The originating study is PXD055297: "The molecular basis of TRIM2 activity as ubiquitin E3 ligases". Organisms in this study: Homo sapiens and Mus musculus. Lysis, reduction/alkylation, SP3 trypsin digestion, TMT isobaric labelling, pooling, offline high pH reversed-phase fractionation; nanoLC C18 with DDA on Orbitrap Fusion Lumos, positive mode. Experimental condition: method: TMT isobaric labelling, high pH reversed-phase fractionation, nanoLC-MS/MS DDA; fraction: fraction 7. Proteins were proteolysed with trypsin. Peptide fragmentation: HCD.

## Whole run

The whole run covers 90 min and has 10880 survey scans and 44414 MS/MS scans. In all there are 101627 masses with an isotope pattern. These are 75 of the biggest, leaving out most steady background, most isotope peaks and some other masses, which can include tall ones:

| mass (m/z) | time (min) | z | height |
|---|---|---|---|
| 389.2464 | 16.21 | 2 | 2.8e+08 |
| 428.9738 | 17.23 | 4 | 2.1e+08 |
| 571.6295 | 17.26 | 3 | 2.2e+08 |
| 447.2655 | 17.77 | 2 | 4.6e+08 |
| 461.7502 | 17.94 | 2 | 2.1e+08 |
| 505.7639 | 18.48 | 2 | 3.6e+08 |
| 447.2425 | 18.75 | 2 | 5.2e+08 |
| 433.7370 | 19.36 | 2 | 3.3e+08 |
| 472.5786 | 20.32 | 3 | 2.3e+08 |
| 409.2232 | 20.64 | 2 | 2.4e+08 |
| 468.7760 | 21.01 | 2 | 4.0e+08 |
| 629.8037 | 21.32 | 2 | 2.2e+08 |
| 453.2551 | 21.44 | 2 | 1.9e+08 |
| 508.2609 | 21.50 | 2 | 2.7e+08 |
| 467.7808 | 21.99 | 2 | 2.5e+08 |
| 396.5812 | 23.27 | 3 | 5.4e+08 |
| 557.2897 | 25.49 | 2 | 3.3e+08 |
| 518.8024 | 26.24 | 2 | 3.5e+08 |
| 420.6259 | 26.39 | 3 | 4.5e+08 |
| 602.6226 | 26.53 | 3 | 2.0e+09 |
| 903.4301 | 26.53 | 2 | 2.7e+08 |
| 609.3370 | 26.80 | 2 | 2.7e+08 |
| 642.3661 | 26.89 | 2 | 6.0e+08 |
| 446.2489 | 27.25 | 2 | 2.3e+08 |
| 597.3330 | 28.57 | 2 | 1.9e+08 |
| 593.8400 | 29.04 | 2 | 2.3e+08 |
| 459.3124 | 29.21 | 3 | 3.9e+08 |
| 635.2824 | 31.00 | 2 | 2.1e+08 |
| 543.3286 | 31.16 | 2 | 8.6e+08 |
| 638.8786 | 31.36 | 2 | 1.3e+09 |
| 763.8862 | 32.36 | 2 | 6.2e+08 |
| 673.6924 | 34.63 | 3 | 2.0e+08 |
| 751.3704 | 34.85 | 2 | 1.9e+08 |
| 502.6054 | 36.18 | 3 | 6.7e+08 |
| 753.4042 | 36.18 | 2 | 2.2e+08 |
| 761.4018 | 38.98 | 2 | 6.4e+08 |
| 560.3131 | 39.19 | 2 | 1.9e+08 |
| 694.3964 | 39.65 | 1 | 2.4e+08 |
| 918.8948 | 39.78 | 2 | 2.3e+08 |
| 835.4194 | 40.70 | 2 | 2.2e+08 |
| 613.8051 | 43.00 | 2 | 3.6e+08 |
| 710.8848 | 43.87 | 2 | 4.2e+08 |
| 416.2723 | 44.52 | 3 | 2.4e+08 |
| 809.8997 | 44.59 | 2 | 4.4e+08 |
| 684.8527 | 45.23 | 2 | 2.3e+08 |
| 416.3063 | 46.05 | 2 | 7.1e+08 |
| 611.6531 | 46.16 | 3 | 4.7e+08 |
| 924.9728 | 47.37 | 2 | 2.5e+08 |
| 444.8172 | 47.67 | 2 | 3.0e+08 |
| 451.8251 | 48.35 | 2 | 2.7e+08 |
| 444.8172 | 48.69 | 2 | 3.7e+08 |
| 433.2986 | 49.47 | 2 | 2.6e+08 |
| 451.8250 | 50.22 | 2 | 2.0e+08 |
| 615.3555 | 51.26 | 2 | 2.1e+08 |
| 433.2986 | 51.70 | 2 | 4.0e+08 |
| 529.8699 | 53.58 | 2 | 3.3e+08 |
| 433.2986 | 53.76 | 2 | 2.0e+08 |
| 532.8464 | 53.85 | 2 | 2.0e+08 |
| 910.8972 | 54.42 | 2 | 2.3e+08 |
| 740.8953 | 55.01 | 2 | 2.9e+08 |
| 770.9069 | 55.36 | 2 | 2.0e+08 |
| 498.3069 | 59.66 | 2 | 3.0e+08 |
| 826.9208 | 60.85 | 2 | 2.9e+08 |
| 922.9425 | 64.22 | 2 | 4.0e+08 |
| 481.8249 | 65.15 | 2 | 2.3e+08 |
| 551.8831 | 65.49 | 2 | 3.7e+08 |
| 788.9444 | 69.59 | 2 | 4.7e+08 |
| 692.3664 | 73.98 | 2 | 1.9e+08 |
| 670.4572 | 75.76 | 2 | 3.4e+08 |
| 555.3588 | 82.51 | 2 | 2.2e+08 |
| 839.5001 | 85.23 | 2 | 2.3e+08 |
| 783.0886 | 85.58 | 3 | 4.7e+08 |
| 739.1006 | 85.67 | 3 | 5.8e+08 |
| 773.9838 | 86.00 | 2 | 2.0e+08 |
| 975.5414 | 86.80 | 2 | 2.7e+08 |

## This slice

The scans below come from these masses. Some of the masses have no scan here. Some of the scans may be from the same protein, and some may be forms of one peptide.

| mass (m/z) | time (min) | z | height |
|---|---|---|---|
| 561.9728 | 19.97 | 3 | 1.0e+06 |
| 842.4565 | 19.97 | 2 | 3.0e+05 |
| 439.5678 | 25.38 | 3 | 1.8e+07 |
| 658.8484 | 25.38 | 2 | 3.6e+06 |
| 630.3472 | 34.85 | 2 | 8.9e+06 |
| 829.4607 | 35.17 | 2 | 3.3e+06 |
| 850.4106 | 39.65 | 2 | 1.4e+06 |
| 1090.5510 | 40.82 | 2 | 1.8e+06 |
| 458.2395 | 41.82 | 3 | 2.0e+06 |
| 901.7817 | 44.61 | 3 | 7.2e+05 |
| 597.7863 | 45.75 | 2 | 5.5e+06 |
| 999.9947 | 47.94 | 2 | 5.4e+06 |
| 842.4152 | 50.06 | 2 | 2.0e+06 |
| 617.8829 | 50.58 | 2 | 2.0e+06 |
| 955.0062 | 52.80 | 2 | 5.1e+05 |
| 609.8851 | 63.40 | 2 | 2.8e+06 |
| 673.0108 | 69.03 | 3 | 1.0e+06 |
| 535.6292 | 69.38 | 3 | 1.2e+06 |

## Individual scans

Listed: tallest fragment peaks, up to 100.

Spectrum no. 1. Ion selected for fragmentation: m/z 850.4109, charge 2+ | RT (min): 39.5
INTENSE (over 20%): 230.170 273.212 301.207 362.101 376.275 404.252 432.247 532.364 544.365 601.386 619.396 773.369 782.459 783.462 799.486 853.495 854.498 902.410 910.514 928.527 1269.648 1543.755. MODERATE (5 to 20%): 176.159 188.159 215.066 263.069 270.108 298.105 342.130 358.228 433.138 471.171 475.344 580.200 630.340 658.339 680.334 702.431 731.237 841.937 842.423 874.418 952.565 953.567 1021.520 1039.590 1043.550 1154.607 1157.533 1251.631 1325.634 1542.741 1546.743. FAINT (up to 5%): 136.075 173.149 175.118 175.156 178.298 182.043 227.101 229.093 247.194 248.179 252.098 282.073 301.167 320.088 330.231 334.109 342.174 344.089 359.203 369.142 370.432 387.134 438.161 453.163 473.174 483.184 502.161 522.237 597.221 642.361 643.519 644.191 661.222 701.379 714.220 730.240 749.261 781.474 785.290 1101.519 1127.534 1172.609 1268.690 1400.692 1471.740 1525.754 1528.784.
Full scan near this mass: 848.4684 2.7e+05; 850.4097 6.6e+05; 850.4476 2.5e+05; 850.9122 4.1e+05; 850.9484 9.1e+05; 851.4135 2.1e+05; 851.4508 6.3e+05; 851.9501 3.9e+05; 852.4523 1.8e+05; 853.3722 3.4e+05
Putative peptide: (+42.01)-GDM(+15.99)ANNSVAYSGVK(+229.16)
Match confidence: high, 99%
Source protein: Plasma membrane calcium-transporting ATPase 1 (Atp2b1, G5E829)
Assignments: 376.28 y1+, 475.34 y2+, 532.36 y3+, 619.40 y4+, 782.46 y5+, 853.50 y6+, 952.57 y7+, 1039.59 y8+, 215.07 b2+, 362.10 b3+, 433.14 b4+, 661.22 b6+, 601.39 y4-H2O+, 298.11 b3-CH4SO+, 344.09 b3-H2O+, 369.14 b4-CH4SO+, 483.18 b5-CH4SO+, 597.22 b6-CH4SO+, 644.19 b6-NH3+, 730.24 b7-H2O+, 334.11 a3+, 136.08 immonium Y, 230.17 tag ion
Another precursor seems to contribute: (+229.16)-AMPEDEPTGPAK(+229.16)/2 at m/z 850.95, with 432.25 b2+, 544.37 y3+, 658.34 b4+, 702.43 y5+, 773.37 b5+, 799.49 y6+, 902.41 b6+, 928.53 y7+, 1043.55 y8+, 1157.53 b9+, 1269.65 y10+, 1400.69 y11+

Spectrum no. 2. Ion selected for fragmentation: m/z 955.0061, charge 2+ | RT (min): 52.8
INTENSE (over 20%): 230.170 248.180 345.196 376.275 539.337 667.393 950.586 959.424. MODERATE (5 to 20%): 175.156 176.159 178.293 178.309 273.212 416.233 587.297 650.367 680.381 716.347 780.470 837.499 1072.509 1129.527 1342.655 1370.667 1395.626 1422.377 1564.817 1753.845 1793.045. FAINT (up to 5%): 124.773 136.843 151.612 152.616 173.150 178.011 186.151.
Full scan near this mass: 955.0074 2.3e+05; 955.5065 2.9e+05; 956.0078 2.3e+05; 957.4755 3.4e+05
Putative peptide: (+229.16)-N(+0.98)AGNEQDLGIQYK(+229.16)
Match confidence: high, 99%
Source protein: Catenin alpha-1 (Ctnna1, P26231)
Assignments: 376.28 y1+, 539.34 y2+, 667.39 y3+, 837.50 y5+, 950.59 y6+, 1564.82 y12+, 345.20 b1+, 416.23 b2+, 587.30 b4+, 716.35 b5+, 959.42 b7+, 1072.51 b8+, 1129.53 b9+, 1370.67 b11+, 650.37 y3-NH3+, 230.17 tag ion

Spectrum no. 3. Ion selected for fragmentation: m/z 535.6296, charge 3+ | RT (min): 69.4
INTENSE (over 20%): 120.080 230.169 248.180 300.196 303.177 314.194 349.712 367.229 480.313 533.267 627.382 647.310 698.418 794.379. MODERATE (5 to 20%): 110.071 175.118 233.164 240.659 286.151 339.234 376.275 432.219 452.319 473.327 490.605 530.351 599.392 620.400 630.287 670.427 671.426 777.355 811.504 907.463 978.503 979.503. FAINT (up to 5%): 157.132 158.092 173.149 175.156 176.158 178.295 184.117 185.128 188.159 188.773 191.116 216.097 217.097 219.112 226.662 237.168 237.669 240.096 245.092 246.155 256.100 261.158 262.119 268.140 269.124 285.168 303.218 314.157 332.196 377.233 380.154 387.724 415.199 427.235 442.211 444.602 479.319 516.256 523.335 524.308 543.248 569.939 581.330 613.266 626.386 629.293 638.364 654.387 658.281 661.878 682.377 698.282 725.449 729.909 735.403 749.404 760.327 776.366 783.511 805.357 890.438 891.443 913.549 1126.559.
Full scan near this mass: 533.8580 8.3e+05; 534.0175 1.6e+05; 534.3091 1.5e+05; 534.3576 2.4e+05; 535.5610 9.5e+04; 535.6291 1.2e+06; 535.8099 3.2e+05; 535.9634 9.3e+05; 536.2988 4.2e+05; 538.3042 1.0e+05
Putative peptide: (+229.16)-HIFALFNTEQR
Match confidence: high, 99%
Source protein: Dynamin-1 (Dnm1, P39053) (or a close relative)
Assignments: 175.12 y1+, 303.18 y2+, 432.22 y3+, 533.27 y4+, 647.31 y5+, 794.38 y6+, 907.46 y7+, 978.50 y8+, 367.23 b1+, 184.12 b1++, 480.31 b2+, 240.66 b2++, 627.38 b3+, 314.19 b3++, 698.42 b4+, 349.71 b4++, 811.50 b5+, 158.09 y1-NH3+, 285.17 y2-H2O+, 286.15 y2-NH3+, 630.29 y5-NH3+, 776.37 y6-H2O+, 777.36 y6-NH3+, 890.44 y7-NH3+, 339.23 a1+, 452.32 a2+, 599.39 a3+, 670.43 a4+, 783.51 a5+, 157.13 int AL-CO, 185.13 int AL, 191.12 int FA-CO, 216.10 int NT, 219.11 int FA, 233.16 int IF-CO, 261.16 int IF, 262.12 int FN, 332.20 int IFA, 110.07 immonium H, 120.08 immonium F, 230.17 tag ion, 891.44 y7-NH3+ 13C, 979.50 y8+ 13C

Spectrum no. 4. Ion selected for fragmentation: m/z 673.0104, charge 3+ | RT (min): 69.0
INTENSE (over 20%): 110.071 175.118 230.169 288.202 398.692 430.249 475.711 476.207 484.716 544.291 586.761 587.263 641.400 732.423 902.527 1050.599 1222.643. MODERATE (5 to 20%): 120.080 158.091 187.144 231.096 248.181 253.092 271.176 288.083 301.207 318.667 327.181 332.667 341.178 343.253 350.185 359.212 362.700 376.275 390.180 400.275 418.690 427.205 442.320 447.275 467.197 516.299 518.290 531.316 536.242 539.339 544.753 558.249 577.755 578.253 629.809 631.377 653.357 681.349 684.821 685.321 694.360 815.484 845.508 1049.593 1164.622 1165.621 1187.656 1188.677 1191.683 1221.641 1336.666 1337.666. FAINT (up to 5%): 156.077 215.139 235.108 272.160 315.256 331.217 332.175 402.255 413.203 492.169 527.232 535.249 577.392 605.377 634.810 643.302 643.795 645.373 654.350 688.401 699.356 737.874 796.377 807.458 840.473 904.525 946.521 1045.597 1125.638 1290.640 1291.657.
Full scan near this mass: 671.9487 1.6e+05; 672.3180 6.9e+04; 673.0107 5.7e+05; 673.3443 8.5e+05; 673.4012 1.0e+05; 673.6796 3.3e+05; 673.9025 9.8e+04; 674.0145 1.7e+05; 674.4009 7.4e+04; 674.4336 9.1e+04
Putative peptide: (+229.16)-EANHDGDFGITLTELR
Match confidence: high, 99%
Source protein: Plasma membrane calcium-transporting ATPase 1 (Atp2b1, G5E829)
Assignments: 175.12 y1+, 288.20 y2+, 518.29 y4+, 631.38 y5+, 732.42 y6+, 845.51 y7+, 902.53 y8+, 1049.59 y9+, 1164.62 y10+, 1221.64 y11+, 1336.67 y12+, 359.21 b1+, 430.25 b2+, 544.29 b3+, 681.35 b4+, 341.18 b4++, 796.38 b5+, 398.69 b5++, 427.21 b6++, 484.72 b7++, 558.25 b8++, 586.76 b9++, 643.30 b10++, 158.09 y1-NH3+, 271.18 y2-NH3+, 332.18 b4-H2O++, 332.67 b4-NH3++, 390.18 b5-NH3++, 418.69 b6-NH3++, 475.71 b7-H2O++, 476.21 b7-NH3++, 577.76 b9-H2O++, 684.82 b11-H2O++, 331.22 a1+, 402.26 a2+, 516.30 a3+, 653.36 a4+, 187.14 int IT-CO, 215.14 int IT, 231.10 int TE, 253.09 int HD, 272.16 int GIT, 288.08 int DGD, 110.07 immonium H, 120.08 immonium F, 230.17 tag ion, 587.26 b9++ 13C, 685.32 b11-H2O++ 13C, 1050.60 y9+ 13C, 1165.62 y10+ 13C, 1222.64 y11+ 13C, 1337.67 y12+ 13C

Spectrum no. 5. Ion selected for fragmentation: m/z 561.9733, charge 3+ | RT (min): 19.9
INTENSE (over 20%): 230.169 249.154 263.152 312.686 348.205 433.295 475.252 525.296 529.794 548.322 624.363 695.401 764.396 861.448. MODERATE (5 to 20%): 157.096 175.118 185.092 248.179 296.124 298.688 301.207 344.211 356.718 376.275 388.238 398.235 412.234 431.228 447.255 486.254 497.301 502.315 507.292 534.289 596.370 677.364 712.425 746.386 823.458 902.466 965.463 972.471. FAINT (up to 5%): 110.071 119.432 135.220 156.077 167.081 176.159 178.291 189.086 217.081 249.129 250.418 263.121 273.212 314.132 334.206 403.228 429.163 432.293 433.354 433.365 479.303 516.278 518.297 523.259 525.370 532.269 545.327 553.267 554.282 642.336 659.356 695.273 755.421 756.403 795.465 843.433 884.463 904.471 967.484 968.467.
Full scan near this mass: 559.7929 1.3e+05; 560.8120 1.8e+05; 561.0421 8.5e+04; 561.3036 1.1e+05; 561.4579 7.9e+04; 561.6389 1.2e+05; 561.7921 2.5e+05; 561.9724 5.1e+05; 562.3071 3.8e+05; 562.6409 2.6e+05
Putative peptide: (+229.16)-ASHVAQPSEN(+0.98)GK(+229.16)
Match confidence: high, 99%
Source protein: Membrane-bound glycerophospholipid O-acyltransferase 2 (Mboat2, Q8R3I2)
Assignments: 376.28 y1+, 433.30 y2+, 548.32 y3+, 677.36 y4+, 764.40 y5+, 861.45 y6+, 431.23 y6++, 301.21 b1+, 388.24 b2+, 525.30 b3+, 263.15 b3++, 624.36 b4+, 312.69 b4++, 695.40 b5+, 348.21 b5++, 823.46 b6+, 412.23 b6++, 659.36 y4-H2O+, 746.39 y5-H2O+, 843.43 y6-H2O+, 972.47 y7-NH3+, 486.25 y7-H2O++, 403.23 b6-H2O++, 273.21 a1+, 497.30 a3+, 596.37 a4+, 795.47 a6+, 157.10 int PS-CO, 167.08 int PS-H2O, 185.09 int PS, 189.09 int SE-CO, 217.08 int SE, 296.12 int PSE-H2O, 314.13 int PSE, 429.16 int PSEN(+0.98), 110.07 immonium H, 230.17 tag ion

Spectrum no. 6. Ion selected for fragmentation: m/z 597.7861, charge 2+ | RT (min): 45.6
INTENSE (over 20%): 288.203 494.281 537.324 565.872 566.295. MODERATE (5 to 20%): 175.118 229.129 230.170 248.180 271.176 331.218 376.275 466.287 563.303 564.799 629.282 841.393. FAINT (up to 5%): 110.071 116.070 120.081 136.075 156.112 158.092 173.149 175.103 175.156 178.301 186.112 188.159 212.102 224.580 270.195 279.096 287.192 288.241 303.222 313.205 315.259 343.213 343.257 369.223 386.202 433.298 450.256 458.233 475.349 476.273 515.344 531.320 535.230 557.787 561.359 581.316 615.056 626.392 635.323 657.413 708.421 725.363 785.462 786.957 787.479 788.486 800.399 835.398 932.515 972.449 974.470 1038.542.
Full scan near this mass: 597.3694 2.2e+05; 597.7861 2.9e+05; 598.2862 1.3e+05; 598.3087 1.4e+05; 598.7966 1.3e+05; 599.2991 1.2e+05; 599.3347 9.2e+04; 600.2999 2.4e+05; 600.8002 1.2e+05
Putative peptide: unknown

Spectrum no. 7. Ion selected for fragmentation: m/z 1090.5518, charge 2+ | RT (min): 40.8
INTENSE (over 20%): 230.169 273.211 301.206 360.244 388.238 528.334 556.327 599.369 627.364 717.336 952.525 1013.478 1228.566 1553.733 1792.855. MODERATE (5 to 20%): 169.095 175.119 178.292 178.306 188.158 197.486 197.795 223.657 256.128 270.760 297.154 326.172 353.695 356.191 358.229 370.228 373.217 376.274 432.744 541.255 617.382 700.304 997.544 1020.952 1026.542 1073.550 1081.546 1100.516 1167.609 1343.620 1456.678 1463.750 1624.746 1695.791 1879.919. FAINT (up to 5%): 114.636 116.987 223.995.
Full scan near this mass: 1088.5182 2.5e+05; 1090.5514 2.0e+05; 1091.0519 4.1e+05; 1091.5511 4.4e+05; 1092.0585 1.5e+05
Putative peptide: (+229.16)-ASPAAPLDGASPAQPSC(+57.02)PTR
Match confidence: high, 99%
Source protein: Isoform 3 of Calmodulin-regulated spectrin-associated protein 3 (Camsap3, Q80VC9-3) (or a close relative)
Assignments: 175.12 y1+, 373.22 y3+, 717.34 y6+, 1013.48 y9+, 1100.52 y10+, 1228.57 y12+, 1456.68 y14+, 1553.73 y15+, 1695.79 y17+, 1792.86 y18+, 301.21 b1+, 388.24 b2+, 556.33 b4+, 627.36 b5+, 952.53 b8+, 1167.61 b11+, 1463.75 b14+, 356.19 y3-NH3+, 700.30 y6-NH3+, 370.23 b2-H2O+, 273.21 a1+, 360.24 a2+, 528.33 a4+, 599.37 a5+, 1081.55 parent-H2O++, 169.10 int PA, 256.13 int SPA, 297.15 int PAQ, 326.17 int PLD, 230.17 tag ion

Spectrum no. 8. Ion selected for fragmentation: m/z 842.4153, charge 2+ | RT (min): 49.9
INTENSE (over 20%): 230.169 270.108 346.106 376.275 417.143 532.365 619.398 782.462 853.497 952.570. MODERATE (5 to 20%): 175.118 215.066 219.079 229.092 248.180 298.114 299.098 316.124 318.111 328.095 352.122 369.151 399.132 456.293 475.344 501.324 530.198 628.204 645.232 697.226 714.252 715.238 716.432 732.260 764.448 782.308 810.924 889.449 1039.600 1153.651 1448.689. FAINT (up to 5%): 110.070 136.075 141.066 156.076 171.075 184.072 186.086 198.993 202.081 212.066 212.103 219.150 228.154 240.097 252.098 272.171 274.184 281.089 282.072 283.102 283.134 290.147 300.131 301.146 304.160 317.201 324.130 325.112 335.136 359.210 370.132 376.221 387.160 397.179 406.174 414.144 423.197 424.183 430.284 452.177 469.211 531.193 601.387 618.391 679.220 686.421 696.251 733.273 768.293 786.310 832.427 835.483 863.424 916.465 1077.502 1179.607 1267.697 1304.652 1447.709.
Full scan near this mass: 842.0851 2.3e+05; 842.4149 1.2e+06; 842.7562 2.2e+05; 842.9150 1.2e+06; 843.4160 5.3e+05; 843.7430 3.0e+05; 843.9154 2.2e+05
Against scan 1, the neutral mass is about 15.99 Da lighter. The peaks in common include that scan's y1+, y2+, y3+, y4+, y5+, y6+, y7+ and y8+. Moved by the same mass: scan 1's b3+ to 346.11, b4+ to 417.14, b6+ to 645.23.
Putative peptide: (+42.01)-GDMANNSVAYSGVK(+229.16)
Match confidence: high, 99%
Source protein: Plasma membrane calcium-transporting ATPase 1 (Atp2b1, G5E829)
Assignments: 376.28 y1+, 475.34 y2+, 532.37 y3+, 619.40 y4+, 782.46 y5+, 853.50 y6+, 952.57 y7+, 1039.60 y8+, 1153.65 y9+, 1267.70 y10+, 215.07 b2+, 346.11 b3+, 417.14 b4+, 531.19 b5+, 645.23 b6+, 732.26 b7+, 601.39 y4-H2O+, 764.45 y5-H2O+, 835.48 y6-H2O+, 328.10 b3-H2O+, 399.13 b4-H2O+, 628.20 b6-NH3+, 714.25 b7-H2O+, 715.24 b7-NH3+, 318.11 a3+, 184.07 int NS-H2O, 186.09 int AN, 202.08 int NS, 229.09 int NN, 298.11 int NNS-H2O, 300.13 int ANN, 316.12 int NNS, 387.16 int ANNS, 136.08 immonium Y, 230.17 tag ion

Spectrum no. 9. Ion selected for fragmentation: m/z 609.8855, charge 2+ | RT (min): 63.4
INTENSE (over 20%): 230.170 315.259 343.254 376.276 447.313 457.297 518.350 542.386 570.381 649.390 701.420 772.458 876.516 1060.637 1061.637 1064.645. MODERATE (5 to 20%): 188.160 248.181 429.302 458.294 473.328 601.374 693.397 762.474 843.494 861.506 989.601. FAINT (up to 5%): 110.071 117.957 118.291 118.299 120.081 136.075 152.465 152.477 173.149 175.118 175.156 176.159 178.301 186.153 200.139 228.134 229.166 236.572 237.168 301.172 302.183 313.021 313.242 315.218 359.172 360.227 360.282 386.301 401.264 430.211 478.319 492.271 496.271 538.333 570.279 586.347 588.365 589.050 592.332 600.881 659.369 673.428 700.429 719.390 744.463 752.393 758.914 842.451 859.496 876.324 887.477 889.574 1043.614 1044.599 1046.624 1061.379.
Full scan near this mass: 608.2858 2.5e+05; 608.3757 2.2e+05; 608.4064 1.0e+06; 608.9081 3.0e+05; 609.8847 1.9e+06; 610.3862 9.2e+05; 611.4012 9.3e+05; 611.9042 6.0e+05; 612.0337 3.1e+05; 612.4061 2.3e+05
Putative peptide: (+229.16)-LNIMAAK(+229.16)
Match confidence: high, 99%
Source protein: Catenin alpha-1 (Ctnna1, P26231)
Assignments: 376.28 y1+, 447.31 y2+, 518.35 y3+, 649.39 y4+, 762.47 y5+, 876.52 y6+, 343.25 b1+, 457.30 b2+, 570.38 b3+, 701.42 b4+, 772.46 b5+, 843.49 b6+, 859.50 y6-NH3+, 315.26 a1+, 429.30 a2+, 542.39 a3+, 673.43 a4+, 744.46 a5+, 600.88 parent-H2O++, 601.37 parent-NH3++, 200.14 int NI-CO, 228.13 int NI, 359.17 int NIM, 430.21 int NIMA, 230.17 tag ion

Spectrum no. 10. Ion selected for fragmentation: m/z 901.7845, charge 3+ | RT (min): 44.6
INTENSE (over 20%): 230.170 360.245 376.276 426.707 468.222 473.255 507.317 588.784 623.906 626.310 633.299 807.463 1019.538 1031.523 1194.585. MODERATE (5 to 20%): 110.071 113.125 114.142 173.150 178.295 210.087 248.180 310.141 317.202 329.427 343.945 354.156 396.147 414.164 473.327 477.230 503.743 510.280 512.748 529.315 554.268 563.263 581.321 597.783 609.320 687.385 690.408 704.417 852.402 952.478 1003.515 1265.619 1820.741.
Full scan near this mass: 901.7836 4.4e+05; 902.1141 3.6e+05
Putative peptide: (+229.16)-SHGDPETATSASSNLPDSNVMK(+229.16)
Match confidence: fairly high, 90%
Source protein: Nhs protein (Nhs, B7ZWM3)
Assignments: 376.28 y1+, 507.32 y2+, 807.46 y5+, 1019.54 y7+, 510.28 y7++, 317.20 b1+, 626.31 b4+, 852.40 b6+, 426.71 b6++, 477.23 b7++, 512.75 b8++, 468.22 b7-H2O++, 503.74 b8-H2O++, 554.27 b9-H2O++, 597.78 b10-H2O++, 633.30 b11-H2O++, 414.16 int PDSN, 110.07 immonium H, 230.17 tag ion

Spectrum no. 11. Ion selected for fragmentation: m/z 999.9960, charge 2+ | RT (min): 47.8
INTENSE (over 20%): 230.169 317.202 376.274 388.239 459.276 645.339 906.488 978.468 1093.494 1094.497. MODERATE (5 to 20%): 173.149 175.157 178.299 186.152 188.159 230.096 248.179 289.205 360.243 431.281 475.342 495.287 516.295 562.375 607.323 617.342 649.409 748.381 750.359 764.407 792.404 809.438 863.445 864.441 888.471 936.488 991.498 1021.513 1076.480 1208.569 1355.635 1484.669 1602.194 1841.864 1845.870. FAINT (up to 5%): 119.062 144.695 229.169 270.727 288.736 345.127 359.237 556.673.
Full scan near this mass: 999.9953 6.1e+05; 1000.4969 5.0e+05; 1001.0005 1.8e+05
Putative peptide: (+229.16)-SAAGEFADDPC(+57.02)SSVK(+229.16)
Match confidence: high, 99%
Source protein: Catenin alpha-1 (Ctnna1, P26231)
Assignments: 376.27 y1+, 475.34 y2+, 562.38 y3+, 649.41 y4+, 809.44 y5+, 906.49 y6+, 1021.51 y7+, 317.20 b1+, 388.24 b2+, 459.28 b3+, 516.30 b4+, 645.34 b5+, 792.40 b6+, 863.45 b7+, 978.47 b8+, 1093.49 b9+, 888.47 y6-H2O+, 289.21 a1+, 360.24 a2+, 431.28 a3+, 617.34 a5+, 764.41 a6+, 230.17 tag ion, 1094.50 b9+ 13C

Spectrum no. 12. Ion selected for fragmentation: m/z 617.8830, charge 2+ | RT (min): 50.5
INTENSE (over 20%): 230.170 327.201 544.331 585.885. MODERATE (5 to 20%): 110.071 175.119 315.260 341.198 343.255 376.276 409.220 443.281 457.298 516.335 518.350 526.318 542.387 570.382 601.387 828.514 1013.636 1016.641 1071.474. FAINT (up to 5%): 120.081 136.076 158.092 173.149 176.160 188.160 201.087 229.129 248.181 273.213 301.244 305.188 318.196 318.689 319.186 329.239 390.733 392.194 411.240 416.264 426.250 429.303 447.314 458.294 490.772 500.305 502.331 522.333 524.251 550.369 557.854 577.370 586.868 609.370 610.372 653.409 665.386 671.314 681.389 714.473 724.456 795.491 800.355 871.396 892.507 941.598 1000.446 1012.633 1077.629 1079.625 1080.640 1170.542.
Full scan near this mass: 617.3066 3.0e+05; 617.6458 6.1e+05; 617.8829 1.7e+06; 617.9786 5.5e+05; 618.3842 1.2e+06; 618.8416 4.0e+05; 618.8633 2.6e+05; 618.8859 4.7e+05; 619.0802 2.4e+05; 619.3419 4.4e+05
Relative to scan 9, the neutral mass is about 16.00 Da heavier. Shared peaks include that scan's b1+, b2+, b3+, y1+, y2+ and y3+. Moved by the same mass: that scan's y4+ to 665.39, y6+ to 892.51.
Putative peptide: (+229.16)-LNIM(+15.99)AAK(+229.16)
Match confidence: high, 99%
Source protein: Catenin alpha-1 (Ctnna1, P26231)
Assignments: 376.28 y1+, 447.31 y2+, 518.35 y3+, 665.39 y4+, 892.51 y6+, 343.26 b1+, 457.30 b2+, 570.38 b3+, 601.39 y4-CH4SO+, 714.47 y5-CH4SO+, 828.51 y6-CH4SO+, 724.46 b5-CH4SO+, 795.49 b6-CH4SO+, 315.26 a1+, 429.30 a2+, 542.39 a3+, 585.89 parent-CH4SO++, 609.37 parent-NH3++, 230.17 tag ion

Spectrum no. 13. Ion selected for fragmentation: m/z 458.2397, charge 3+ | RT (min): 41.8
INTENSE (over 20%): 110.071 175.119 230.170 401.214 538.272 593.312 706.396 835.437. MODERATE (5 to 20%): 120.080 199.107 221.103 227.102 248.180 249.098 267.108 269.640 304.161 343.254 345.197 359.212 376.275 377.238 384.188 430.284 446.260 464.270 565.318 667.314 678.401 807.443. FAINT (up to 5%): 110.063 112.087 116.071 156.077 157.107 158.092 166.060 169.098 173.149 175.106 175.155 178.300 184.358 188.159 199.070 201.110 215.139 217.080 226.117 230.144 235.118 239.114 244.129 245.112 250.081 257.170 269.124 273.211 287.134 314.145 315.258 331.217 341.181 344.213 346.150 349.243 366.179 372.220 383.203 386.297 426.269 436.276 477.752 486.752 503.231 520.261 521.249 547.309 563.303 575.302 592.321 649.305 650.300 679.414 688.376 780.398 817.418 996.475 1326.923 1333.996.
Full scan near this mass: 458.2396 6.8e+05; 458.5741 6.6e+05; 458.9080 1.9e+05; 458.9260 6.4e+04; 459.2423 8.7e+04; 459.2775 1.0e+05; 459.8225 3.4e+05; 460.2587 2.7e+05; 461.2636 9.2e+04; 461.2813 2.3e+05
Putative peptide: (+229.16)-FSELEHPER
Match confidence: high, 99%
Source protein: TGF-beta receptor type-2 (Tgfbr2, Q62312)
Assignments: 175.12 y1+, 304.16 y2+, 401.21 y3+, 201.11 y3++, 538.27 y4+, 269.64 y4++, 667.31 y5+, 780.40 y6+, 996.48 y8+, 377.24 b1+, 464.27 b2+, 593.31 b3+, 706.40 b4+, 835.44 b5+, 486.75 b6++, 157.11 y1-H2O+, 158.09 y1-NH3+, 287.13 y2-NH3+, 383.20 y3-H2O+, 384.19 y3-NH3+, 520.26 y4-H2O+, 521.25 y4-NH3+, 649.31 y5-H2O+, 446.26 b2-H2O+, 575.30 b3-H2O+, 477.75 b6-H2O++, 349.24 a1+, 436.28 a2+, 565.32 a3+, 678.40 a4+, 807.44 a5+, 199.07 int SE-H2O, 199.11 int PE-CO, 217.08 int SE, 227.10 int PE, 235.12 int HP, 239.11 int EH-CO, 249.10 int EH-H2O, 267.11 int EH, 110.07 immonium H, 112.09 immonium R-NH3, 120.08 immonium F, 230.17 tag ion

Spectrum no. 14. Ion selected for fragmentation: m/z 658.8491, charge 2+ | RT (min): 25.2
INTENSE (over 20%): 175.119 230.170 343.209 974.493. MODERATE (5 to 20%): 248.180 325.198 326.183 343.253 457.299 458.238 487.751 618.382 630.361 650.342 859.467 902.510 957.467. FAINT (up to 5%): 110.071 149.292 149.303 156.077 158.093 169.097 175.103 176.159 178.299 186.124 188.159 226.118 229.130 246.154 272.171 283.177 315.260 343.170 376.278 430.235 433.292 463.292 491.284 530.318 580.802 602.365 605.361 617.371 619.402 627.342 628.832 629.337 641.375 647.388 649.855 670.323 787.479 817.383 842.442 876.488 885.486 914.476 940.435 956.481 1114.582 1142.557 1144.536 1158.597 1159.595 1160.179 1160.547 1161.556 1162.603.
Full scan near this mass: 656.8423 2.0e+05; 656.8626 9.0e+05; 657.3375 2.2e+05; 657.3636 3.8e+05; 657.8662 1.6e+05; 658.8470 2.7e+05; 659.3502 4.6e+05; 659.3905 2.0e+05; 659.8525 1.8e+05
Putative peptide: (+229.16)-NFRPDDPAR
Match confidence: high, 99%
Source protein: Dynamin-1 (Dnm1, P39053)
Assignments: 175.12 y1+, 246.15 y2+, 343.21 y3+, 458.24 y4+, 670.32 y6+, 491.28 b2+, 647.39 b3+, 859.47 b5+, 430.24 b5++, 974.49 b6+, 487.75 b6++, 158.09 y1-NH3+, 229.13 y2-NH3+, 325.20 y3-H2O+, 326.18 y3-NH3+, 630.36 b3-NH3+, 842.44 b5-NH3+, 956.48 b6-H2O+, 957.47 b6-NH3+, 463.29 a2+, 649.86 parent-H2O++, 650.34 parent-NH3++, 169.10 int PA, 230.17 tag ion

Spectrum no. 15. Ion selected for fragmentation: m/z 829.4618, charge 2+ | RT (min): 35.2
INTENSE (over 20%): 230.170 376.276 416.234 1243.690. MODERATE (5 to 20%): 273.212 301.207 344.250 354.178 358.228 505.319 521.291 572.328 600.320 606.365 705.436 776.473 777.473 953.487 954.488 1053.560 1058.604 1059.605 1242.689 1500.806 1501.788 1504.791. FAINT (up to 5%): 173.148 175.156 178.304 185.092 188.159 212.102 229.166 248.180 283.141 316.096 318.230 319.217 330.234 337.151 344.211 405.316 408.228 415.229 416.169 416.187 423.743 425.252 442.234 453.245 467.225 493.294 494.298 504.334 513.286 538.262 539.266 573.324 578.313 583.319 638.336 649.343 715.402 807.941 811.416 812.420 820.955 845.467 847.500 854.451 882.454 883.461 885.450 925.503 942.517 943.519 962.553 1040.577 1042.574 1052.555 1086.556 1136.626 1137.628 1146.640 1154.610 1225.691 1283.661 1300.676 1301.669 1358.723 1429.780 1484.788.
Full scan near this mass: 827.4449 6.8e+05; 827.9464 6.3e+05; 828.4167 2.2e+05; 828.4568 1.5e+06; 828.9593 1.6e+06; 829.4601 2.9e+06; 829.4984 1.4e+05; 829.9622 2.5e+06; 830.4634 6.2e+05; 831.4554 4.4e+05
Putative peptide: (+229.16)-ADPSPNAAVTEK(+229.16)
Match confidence: high, 99%
Source protein: Membrane-bound glycerophospholipid O-acyltransferase 2 (Mboat2, Q8R3I2)
Assignments: 376.28 y1+, 505.32 y2+, 606.37 y3+, 705.44 y4+, 776.47 y5+, 1058.60 y8+, 573.32 y9++, 1242.69 y10+, 301.21 b1+, 416.23 b2+, 513.29 b3+, 600.32 b4+, 811.42 b6+, 882.45 b7+, 953.49 b8+, 1052.56 b9+, 521.29 y8-NH3++, 273.21 a1+, 572.33 a4+, 820.96 parent-NH3++, 185.09 int PS, 212.10 int PN, 283.14 int PNA, 354.18 int PNAA, 453.25 int PNAAV, 467.23 int PSPNA, 538.26 int PSPNAA, 230.17 tag ion, 883.46 b7+ 13C

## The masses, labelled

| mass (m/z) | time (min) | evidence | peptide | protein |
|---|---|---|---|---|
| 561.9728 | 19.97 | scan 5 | (+229.16)-ASHVAQPSEN(+0.98)GK(+229.16) | Mboat2 |
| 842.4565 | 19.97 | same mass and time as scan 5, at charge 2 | (+229.16)-ASHVAQPSEN(+0.98)GK(+229.16) | Mboat2 |
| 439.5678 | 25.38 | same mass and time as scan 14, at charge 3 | (+229.16)-NFRPDDPAR | Dnm1 |
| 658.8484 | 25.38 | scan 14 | (+229.16)-NFRPDDPAR | Dnm1 |
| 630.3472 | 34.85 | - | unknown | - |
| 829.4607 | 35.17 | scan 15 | (+229.16)-ADPSPNAAVTEK(+229.16) | Mboat2 |
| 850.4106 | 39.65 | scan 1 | (+42.01)-GDM(+15.99)ANNSVAYSGVK(+229.16) | Atp2b1 |
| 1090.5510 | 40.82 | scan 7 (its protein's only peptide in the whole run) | (+229.16)-ASPAAPLDGASPAQPSC(+57.02)PTR | Camsap3 (or a close relative) (rests on one peptide) |
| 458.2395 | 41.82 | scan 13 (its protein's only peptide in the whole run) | (+229.16)-FSELEHPER | Tgfbr2 (rests on one peptide) |
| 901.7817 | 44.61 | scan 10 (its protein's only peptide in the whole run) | (+229.16)-SHGDPETATSASSNLPDSNVMK(+229.16) | Nhs (rests on one peptide) |
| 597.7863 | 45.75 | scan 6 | unknown | - |
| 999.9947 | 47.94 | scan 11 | (+229.16)-SAAGEFADDPC(+57.02)SSVK(+229.16) | Ctnna1 |
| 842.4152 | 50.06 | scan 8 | (+42.01)-GDMANNSVAYSGVK(+229.16) | Atp2b1 |
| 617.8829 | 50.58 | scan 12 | (+229.16)-LNIM(+15.99)AAK(+229.16) | Ctnna1 |
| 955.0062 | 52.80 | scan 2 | (+229.16)-N(+0.98)AGNEQDLGIQYK(+229.16) | Ctnna1 |
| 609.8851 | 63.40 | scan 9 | (+229.16)-LNIMAAK(+229.16) | Ctnna1 |
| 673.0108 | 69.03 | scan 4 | (+229.16)-EANHDGDFGITLTELR | Atp2b1 |
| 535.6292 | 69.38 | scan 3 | (+229.16)-HIFALFNTEQR | Dnm1 (or a close relative) |

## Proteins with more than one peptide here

- Scans 1, 4 and 8: 2 peptides of Plasma membrane calcium-transporting ATPase 1 (Atp2b1, G5E829). These scans cover residues 2-15 and 20-35 of its 1220 residues.
- Scans 2, 9, 11 and 12: 3 peptides of Catenin alpha-1 (Ctnna1, P26231). These scans cover residues 106-120, 166-178 and 187-193 of its 906 residues.
- Scans 3 and 14: 2 peptides of Dynamin-1 (Dnm1, P39053). These scans cover residues 316-324 and 584-594 of its 867 residues. 1 of the peptides could also come from a close relative.
- Scans 5 and 15: 2 peptides of Membrane-bound glycerophospholipid O-acyltransferase 2 (Mboat2, Q8R3I2). These scans cover residues 206-217 and 224-235 of its 519 residues.